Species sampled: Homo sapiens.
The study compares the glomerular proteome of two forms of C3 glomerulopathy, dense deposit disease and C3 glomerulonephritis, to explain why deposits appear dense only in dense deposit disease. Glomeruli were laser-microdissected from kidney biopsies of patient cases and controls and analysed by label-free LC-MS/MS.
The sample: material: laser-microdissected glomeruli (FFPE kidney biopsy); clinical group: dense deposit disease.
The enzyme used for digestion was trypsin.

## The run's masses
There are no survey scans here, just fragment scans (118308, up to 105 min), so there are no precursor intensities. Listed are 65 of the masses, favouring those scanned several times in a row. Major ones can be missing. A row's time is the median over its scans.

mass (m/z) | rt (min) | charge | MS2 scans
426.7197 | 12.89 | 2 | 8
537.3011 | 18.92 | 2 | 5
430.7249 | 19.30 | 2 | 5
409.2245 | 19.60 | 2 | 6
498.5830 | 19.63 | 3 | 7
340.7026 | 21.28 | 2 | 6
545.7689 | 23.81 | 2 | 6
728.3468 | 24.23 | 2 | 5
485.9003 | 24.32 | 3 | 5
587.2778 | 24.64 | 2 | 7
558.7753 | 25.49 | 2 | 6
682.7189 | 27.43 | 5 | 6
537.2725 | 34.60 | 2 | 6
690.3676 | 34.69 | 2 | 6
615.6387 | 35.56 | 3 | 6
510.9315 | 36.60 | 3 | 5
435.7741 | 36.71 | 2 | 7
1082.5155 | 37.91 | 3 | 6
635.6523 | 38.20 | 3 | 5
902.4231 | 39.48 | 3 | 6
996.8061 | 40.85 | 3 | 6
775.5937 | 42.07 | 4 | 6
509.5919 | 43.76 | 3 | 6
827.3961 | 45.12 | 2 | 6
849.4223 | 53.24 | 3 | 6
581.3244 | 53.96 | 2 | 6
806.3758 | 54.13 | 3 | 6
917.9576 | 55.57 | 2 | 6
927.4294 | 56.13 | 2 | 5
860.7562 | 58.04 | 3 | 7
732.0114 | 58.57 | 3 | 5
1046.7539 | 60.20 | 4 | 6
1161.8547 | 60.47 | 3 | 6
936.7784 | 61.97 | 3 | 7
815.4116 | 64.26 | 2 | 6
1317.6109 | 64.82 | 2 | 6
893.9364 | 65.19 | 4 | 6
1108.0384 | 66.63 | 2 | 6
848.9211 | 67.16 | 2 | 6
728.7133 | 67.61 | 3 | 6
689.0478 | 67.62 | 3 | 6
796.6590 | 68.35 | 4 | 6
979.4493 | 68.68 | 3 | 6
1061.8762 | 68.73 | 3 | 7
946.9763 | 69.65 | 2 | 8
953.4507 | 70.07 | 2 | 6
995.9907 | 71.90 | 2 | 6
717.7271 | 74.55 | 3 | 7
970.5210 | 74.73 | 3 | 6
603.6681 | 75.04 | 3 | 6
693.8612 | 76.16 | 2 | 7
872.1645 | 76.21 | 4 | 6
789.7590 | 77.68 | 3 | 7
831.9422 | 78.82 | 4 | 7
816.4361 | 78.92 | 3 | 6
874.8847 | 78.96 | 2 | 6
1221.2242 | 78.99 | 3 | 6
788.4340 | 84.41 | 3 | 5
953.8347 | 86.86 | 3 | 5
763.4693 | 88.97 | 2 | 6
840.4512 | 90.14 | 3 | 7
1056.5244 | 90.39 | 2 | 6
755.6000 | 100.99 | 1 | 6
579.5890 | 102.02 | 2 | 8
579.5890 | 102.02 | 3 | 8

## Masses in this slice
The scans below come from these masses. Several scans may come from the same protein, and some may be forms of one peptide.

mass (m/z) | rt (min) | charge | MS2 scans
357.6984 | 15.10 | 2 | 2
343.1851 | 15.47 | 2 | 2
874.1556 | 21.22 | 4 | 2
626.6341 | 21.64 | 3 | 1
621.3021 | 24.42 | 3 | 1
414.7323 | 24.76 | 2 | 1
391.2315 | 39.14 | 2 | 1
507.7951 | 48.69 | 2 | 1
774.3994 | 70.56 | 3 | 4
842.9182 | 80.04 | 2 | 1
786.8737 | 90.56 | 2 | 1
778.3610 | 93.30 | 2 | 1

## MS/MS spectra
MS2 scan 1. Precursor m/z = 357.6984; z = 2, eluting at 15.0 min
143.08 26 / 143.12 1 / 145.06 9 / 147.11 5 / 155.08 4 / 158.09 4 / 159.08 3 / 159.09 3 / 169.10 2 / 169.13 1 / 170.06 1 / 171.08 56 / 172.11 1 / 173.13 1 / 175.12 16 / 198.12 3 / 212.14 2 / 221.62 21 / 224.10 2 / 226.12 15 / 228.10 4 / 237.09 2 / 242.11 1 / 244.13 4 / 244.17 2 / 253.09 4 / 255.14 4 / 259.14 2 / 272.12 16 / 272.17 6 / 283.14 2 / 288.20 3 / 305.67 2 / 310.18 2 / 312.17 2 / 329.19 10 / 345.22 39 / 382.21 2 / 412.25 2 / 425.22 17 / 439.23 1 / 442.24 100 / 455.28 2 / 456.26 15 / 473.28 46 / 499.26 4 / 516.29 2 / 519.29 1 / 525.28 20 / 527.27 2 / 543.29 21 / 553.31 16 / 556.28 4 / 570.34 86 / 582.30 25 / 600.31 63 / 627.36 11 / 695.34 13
Likeliest peptide: SGPQGIR
Conf.: 0.99
Peak annotations: 145.06 (b2), 158.09 (y1-NH3), 175.12 (y1), 224.10 (b3-H2O), 242.11 (b3), 283.14 (int. GPQ), 288.20 (y2), 305.67 (y6-NH3^2), 345.22 (y3), 455.28 (y4-H2O), 456.26 (y4-NH3), 473.28 (y4), 553.31 (y5-NH3), 570.34 (y5), 627.36 (y6)

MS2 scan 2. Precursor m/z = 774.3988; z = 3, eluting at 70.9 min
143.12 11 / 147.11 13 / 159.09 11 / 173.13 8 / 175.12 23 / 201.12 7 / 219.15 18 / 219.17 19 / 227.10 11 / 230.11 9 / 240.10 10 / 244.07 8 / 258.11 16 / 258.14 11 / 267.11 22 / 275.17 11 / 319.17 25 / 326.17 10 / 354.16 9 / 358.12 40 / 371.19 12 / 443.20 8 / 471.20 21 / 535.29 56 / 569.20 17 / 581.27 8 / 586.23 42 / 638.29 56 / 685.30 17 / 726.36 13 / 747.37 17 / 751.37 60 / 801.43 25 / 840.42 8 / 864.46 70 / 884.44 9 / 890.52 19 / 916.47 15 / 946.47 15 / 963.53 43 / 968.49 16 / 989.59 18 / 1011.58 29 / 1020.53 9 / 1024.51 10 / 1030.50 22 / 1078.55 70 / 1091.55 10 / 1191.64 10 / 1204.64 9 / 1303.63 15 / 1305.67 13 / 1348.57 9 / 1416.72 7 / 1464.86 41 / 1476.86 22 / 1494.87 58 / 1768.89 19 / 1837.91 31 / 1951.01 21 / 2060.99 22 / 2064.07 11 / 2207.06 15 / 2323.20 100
Likeliest peptide: QEILAALEK(+14.02)GC(+57.02)SFLPDPYQK
Conf.: 0.35
Peak annotations: 147.11 (y1), 230.11 (a2), 240.10 (b2-H2O), 258.11 (b2), 258.14 (y2-NH3), 275.17 (y2), 354.16 (b3-NH3), 371.19 (b3), 535.29 (y4), 747.37 (y6), 1768.89 (b16-H2O), 1837.91 (y16), 1951.01 (y17), 2064.07 (y18)

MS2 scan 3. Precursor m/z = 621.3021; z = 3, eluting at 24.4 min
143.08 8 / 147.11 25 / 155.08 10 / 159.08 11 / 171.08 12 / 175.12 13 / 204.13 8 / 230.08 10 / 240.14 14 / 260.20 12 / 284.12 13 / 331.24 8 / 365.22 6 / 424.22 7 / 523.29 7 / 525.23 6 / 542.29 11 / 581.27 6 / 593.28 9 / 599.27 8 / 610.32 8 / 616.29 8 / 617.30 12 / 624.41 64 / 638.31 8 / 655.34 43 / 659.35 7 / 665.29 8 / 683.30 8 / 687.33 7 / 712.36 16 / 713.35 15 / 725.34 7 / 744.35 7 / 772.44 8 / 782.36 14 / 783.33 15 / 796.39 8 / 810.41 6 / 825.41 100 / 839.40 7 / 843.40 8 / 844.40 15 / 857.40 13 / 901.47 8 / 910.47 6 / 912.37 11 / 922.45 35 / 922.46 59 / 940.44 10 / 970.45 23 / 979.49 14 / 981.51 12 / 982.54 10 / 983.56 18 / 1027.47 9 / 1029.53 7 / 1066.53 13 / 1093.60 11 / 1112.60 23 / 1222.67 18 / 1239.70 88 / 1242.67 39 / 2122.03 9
Likeliest peptide: TGP(+15.99)P(+15.99)GPSGISGPP(+15.99)GP(+15.99)P(+15.99)GPAGK
Conf.: 0.35
Other candidates: TGPP(+15.99)GP(+15.99)SGISGPP(+15.99)GP(+15.99)P(+15.99)GPAGK [0.35]
Peak annotations, taking the likeliest candidate: 147.11 (y1), 159.08 (b2), 204.13 (y2), 284.12 (int. GP(+15.99)P(+15.99)), 525.23 (int. P(+15.99)P(+15.99)GPSG), 542.29 (y6), 638.31 (y7-NH3), 655.34 (y7), 665.29 (b8-H2O), 683.30 (b8), 712.36 (y8), 796.39 (b9), 825.41 (y9), 922.46 (y10), 940.44 (b11), 979.49 (y11), 1066.53 (y12)

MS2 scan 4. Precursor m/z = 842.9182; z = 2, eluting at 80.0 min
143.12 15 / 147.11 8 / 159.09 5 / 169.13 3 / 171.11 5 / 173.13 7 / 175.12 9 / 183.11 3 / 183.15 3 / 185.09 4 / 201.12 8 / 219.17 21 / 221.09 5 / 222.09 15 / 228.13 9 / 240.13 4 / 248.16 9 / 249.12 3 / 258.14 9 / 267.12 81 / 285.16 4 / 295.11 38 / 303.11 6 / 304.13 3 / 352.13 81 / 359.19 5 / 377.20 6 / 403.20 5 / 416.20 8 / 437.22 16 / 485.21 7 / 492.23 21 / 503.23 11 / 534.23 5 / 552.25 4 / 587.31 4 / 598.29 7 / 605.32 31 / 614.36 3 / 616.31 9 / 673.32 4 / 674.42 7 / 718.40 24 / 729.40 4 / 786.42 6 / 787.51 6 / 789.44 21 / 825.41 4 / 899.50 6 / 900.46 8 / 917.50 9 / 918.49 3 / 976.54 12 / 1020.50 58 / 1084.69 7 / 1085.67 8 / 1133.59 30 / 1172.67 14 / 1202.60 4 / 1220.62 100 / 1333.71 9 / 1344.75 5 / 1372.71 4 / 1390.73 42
Likeliest peptide: MYGISLCQAILDETK
Conf.: 0.99
Peak annotations: 143.12 (int. GI-CO), 147.11 (y1), 171.11 (int. GI), 173.13 (int. IS-CO), 183.11 (int. IS-H2O), 201.12 (int. IS), 221.09 (int. YG), 240.13 (int. GIS-H2O), 248.16 (y2), 258.14 (int. GIS), 267.12 (a2), 295.11 (b2), 303.11 (int. CQA), 304.13 (int. SLC), 352.13 (b3), 359.19 (y3-H2O), 377.20 (y3), 416.20 (int. LCQA), 492.23 (y4), 534.23 (b5-H2O), 552.25 (b5), 587.31 (y5-H2O), 605.32 (y5), 718.40 (y6), 789.44 (y7), 900.46 (y8-NH3), 917.50 (y8), 1020.50 (y9), 1133.59 (y10), 1202.60 (y11-H2O), 1220.62 (y11), 1333.71 (y12), 1372.71 (y13-H2O), 1390.73 (y13)

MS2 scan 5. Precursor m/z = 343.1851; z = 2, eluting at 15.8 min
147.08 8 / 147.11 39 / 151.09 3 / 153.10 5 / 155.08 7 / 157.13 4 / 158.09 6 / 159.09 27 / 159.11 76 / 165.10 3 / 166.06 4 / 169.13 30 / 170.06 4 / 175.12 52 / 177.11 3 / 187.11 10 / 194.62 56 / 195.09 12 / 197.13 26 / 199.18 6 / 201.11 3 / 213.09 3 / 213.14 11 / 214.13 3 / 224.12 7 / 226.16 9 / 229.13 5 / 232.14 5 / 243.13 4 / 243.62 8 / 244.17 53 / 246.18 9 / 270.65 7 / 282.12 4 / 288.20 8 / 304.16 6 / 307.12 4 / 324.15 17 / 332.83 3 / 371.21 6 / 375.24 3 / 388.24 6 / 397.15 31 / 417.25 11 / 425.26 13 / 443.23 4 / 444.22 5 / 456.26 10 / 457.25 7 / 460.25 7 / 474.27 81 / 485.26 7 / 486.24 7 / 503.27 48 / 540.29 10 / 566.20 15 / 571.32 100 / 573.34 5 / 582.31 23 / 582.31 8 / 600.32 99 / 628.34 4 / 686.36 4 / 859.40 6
Likeliest peptide: GGPDALR
Conf.: 0.98
Peak annotations: 158.09 (y1-NH3), 175.12 (y1), 288.20 (y2), 456.26 (y4-H2O), 474.27 (y4), 571.32 (y5), 628.34 (y6)

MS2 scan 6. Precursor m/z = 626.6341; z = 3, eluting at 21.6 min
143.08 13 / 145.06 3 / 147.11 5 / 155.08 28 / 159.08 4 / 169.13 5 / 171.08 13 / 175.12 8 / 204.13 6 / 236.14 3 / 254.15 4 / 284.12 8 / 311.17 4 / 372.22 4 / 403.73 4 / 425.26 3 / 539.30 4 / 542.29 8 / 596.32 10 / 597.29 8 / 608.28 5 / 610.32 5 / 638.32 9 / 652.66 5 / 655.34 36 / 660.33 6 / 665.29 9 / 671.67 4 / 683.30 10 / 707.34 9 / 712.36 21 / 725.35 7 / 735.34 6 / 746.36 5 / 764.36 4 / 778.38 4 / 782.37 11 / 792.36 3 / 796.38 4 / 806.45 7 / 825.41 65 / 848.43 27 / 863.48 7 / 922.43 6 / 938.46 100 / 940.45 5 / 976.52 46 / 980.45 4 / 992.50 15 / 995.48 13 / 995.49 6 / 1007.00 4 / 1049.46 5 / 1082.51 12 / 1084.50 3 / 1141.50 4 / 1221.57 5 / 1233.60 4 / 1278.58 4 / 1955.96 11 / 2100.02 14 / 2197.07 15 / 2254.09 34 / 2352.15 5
Likeliest peptide: TGP(+15.99)P(+15.99)GPSGISGP(+15.99)P(+15.99)GP(+15.99)P(+15.99)GPAGK
Conf.: 0.35
Other candidates: TGPP(+15.99)GP(+15.99)SGISGP(+15.99)P(+15.99)GP(+15.99)P(+15.99)GPAGK [0.35]
Peak annotations, taking the likeliest candidate: 143.08 (int. GP(+15.99)-CO), 145.06 (int. SG), 147.11 (y1), 155.08 (int. GP), 159.08 (b2), 171.08 (int. GP(+15.99)), 204.13 (y2), 284.12 (int. GP(+15.99)P(+15.99)), 372.22 (y4), 542.29 (y6), 638.32 (y7-NH3), 655.34 (y7), 665.29 (b8-H2O), 683.30 (b8), 712.36 (y8), 778.38 (b9-H2O), 796.38 (b9), 825.41 (y9), 922.43 (b11-H2O), 938.46 (y10), 940.45 (b11), 995.48 (y11), 1082.51 (y12)

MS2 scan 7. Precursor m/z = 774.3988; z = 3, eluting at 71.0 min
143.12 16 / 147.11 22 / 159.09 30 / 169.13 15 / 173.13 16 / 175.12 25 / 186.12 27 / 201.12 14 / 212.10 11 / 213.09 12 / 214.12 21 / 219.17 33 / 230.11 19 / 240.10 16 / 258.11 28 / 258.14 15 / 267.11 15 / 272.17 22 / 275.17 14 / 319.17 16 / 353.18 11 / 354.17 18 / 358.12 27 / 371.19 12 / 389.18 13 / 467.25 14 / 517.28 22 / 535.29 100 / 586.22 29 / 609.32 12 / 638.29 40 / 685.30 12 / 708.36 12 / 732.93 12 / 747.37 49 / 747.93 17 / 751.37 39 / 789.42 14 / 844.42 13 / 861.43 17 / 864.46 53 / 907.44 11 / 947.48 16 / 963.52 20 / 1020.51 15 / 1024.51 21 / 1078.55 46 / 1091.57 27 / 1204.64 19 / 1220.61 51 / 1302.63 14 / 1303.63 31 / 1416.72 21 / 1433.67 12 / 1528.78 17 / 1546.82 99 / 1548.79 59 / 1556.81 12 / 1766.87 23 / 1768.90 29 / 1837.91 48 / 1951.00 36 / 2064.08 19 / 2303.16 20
Likeliest peptide: QEILAALEK(+14.02)GC(+57.02)SFLPDPYQK
Conf.: 0.30
Peak annotations: 147.11 (y1), 230.11 (a2), 240.10 (b2-H2O), 258.11 (b2), 258.14 (y2-NH3), 275.17 (y2), 353.18 (b3-H2O), 354.17 (b3-NH3), 371.19 (b3), 389.18 (int. PYQ), 467.25 (b4-NH3), 517.28 (y4-H2O), 535.29 (y4), 609.32 (b6-NH3), 747.37 (y6), 1556.81 (b14-H2O), 1766.87 (y15), 1768.90 (b16-H2O), 1837.91 (y16), 1951.00 (y17), 2064.08 (y18)

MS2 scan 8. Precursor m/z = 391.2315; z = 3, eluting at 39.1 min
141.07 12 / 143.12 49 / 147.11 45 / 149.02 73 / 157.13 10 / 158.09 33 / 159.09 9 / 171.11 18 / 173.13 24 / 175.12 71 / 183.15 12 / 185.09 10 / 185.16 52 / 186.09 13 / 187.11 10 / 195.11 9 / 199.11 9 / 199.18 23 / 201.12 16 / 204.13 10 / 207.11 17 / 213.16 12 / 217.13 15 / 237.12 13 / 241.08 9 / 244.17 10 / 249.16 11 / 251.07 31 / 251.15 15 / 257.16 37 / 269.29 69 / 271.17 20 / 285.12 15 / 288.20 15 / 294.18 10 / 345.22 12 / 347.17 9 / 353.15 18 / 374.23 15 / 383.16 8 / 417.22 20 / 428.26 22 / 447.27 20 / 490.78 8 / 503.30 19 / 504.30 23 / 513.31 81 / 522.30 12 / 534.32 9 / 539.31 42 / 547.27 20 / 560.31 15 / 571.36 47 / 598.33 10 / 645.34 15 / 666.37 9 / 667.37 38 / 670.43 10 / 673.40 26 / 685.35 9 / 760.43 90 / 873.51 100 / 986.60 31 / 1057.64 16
Likeliest peptide: NALLSLAK(+14.02)GDR
Conf.: 0.85
Peak annotations: 158.09 (a2), 175.12 (y1), 186.09 (b2), 347.17 (y3), 428.26 (y8-H2O^2), 560.31 (y5), 673.40 (y6), 760.43 (y7), 873.51 (y8), 986.60 (y9), 1057.64 (y10)

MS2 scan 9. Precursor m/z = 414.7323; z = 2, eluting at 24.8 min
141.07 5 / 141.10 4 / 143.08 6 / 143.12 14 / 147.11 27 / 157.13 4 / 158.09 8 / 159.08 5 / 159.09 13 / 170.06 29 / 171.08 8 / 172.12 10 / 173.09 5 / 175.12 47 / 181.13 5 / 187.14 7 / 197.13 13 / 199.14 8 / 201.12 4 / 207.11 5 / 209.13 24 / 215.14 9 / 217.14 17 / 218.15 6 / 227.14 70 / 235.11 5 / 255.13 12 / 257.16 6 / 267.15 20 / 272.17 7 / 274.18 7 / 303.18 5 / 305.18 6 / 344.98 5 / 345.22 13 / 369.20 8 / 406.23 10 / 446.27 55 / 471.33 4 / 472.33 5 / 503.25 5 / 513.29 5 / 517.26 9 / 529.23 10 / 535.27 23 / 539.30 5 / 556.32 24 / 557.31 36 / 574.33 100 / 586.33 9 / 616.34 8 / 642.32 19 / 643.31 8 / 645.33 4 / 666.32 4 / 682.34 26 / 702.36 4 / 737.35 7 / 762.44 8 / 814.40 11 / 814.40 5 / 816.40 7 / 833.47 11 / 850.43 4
Likeliest peptide: ELPGERK
Conf.: 0.35
Peak annotations: 147.11 (y1), 215.14 (a2), 586.33 (y5), 682.34 (b6)

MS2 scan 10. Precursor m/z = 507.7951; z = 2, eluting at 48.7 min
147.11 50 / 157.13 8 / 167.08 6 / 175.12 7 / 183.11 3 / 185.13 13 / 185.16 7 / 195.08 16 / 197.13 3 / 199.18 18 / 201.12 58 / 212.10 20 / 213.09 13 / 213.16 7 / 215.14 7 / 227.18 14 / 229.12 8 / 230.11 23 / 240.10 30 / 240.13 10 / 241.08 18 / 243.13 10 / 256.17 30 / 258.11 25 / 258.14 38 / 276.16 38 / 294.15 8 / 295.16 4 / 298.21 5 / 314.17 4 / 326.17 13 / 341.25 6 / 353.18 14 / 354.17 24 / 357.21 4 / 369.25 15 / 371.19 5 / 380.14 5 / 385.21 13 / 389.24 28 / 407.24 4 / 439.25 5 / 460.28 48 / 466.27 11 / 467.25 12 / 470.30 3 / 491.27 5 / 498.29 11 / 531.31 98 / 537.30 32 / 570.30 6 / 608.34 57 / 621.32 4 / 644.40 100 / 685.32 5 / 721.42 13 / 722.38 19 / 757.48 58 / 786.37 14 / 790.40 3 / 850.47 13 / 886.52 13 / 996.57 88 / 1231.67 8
Likeliest peptide: QEILAALEK
Conf.: 0.99
Peak annotations: 147.11 (y1), 157.13 (int. LA-CO), 185.13 (int. LA), 199.18 (int. IL-CO), 215.14 (int. EI-CO), 227.18 (int. IL), 230.11 (a2), 240.10 (b2-H2O), 241.08 (b2-NH3), 243.13 (int. EI), 256.17 (int. LAA), 258.11 (b2), 258.14 (y2-H2O), 276.16 (y2), 298.21 (int. ILA), 314.17 (int. ALE), 353.18 (b3-H2O), 354.17 (b3-NH3), 369.25 (int. ILAA), 371.19 (b3), 385.21 (int. AALE), 389.24 (y3), 460.28 (y4), 466.27 (b4-H2O), 467.25 (b4-NH3), 531.31 (y5), 537.30 (b5-H2O), 608.34 (b6-H2O), 644.40 (y6), 721.42 (b7-H2O), 757.48 (y7), 850.47 (b8-H2O), 886.52 (y8)

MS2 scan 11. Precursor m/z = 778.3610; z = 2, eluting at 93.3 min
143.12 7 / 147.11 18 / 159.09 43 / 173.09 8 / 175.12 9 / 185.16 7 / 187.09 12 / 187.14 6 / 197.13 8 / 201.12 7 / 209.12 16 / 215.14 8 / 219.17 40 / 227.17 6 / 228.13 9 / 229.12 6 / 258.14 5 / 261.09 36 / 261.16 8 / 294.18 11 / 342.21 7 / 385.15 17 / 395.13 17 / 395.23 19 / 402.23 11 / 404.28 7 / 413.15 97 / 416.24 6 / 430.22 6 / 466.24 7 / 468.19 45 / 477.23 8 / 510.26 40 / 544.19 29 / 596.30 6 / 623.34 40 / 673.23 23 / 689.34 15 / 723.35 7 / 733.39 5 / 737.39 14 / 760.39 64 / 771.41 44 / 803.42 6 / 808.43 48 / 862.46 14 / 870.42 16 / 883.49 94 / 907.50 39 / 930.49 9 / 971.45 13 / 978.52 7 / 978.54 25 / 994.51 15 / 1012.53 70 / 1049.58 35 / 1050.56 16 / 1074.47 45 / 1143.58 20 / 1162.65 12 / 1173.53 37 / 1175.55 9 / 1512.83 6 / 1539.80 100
Likeliest peptide: (-17.03)-QDWMELFIDTFK
Conf.: 0.99
Peak annotations: 147.11 (y1), 159.09 (imm. W), 294.18 (y2), 385.15 (a3), 395.13 (b3-H2O), 395.23 (y3), 413.15 (b3), 477.23 (int. FIDT), 510.26 (y4), 544.19 (b4), 623.34 (y5), 673.23 (b5), 883.49 (y7), 1012.53 (y8), 1143.58 (y9)

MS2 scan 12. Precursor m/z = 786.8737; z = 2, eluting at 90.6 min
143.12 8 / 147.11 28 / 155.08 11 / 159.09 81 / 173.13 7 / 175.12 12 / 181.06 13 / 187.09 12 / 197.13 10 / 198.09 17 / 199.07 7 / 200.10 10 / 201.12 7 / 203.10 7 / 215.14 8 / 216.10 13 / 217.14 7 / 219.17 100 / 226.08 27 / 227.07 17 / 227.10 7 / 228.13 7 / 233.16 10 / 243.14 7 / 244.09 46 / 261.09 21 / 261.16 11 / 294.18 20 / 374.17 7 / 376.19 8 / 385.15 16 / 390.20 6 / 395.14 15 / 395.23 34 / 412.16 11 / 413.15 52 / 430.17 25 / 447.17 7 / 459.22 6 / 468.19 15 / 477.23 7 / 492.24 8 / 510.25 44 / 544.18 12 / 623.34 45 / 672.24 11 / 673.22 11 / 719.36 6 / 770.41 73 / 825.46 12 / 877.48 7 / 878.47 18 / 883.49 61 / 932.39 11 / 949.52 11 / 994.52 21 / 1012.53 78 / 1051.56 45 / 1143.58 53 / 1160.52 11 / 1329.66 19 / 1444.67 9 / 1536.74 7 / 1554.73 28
Against scan 11, the neutral mass is about 17.03 Da heavier. Shared peaks include that scan's y1, y2, y3, y4, y5, y7, y8 and y9. Shifted by that mass: scan 11's b3 to 430.17.
Likeliest peptide: QDWMELFIDTFK
Conf.: 0.99
Peak annotations: 147.11 (y1), 159.09 (imm. W), 216.10 (a2), 226.08 (b2-H2O), 227.07 (b2-NH3), 233.16 (int. LF-CO), 244.09 (b2), 261.09 (int. ME), 261.16 (int. LF), 294.18 (y2), 374.17 (int. MEL), 376.19 (int. FID), 390.20 (int. ELF), 395.23 (y3), 412.16 (b3-H2O), 413.15 (b3-NH3), 430.17 (b3), 447.17 (int. WME), 477.23 (int. FIDT), 492.24 (y4-H2O), 510.25 (y4), 544.18 (b4-NH3), 623.34 (y5), 672.24 (b5-H2O), 673.22 (b5-NH3), 770.41 (y6), 883.49 (y7), 932.39 (b7-H2O), 994.52 (y8-H2O), 1012.53 (y8), 1143.58 (y9), 1329.66 (y10), 1444.67 (y11)

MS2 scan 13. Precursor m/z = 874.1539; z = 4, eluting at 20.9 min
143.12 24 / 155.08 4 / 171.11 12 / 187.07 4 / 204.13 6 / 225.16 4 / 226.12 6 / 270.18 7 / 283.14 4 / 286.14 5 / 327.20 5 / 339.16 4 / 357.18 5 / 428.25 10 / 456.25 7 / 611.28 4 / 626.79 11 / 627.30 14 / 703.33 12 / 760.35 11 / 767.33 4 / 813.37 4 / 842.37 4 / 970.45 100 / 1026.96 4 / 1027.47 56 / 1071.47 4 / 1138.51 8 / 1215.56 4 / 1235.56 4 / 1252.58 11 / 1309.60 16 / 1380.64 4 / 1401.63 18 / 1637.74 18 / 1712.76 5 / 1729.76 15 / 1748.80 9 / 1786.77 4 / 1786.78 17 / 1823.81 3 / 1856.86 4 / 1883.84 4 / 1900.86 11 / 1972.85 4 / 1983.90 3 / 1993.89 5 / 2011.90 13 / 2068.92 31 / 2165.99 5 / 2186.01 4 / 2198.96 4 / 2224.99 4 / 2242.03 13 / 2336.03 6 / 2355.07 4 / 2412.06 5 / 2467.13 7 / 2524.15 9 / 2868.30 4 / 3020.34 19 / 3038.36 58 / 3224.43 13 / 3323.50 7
Likeliest peptide: no confident match

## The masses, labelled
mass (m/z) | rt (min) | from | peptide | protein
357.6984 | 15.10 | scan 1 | SGPQGIR | COL1A2
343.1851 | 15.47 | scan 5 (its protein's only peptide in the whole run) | GGPDALR | MCF2L (rests on one peptide)
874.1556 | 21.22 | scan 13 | not assigned | -
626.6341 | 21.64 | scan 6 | TGP(+15.99)P(+15.99)GPSGISGP(+15.99)P(+15.99)GP(+15.99)P(+15.99)GPAGK (only a guess) | COL1A2, if the peptide is right
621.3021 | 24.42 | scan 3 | TGP(+15.99)P(+15.99)GPSGISGPP(+15.99)GP(+15.99)P(+15.99)GPAGK (only a guess) | COL1A2, if the peptide is right
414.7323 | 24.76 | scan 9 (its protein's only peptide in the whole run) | ELPGERK (only a guess) | SYNM, if the peptide is right (rests on one peptide)
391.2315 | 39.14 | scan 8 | NALLSLAK(+14.02)GDR | ANXA1
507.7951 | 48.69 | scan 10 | QEILAALEK | PSAP
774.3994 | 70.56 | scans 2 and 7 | QEILAALEK(+14.02)GC(+57.02)SFLPDPYQK (only a guess) | PSAP, if the peptide is right
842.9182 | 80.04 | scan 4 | MYGISLCQAILDETK | ANXA1
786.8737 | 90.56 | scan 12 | QDWMELFIDTFK | COL6A2
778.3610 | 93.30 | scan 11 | (-17.03)-QDWMELFIDTFK | COL6A2

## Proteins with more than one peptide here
- Scans 4 and 8: 2 peptides of Annexin A1 (ANXA1, P04083). These scans cover residues 178-188 and 318-332 of its 346 residues.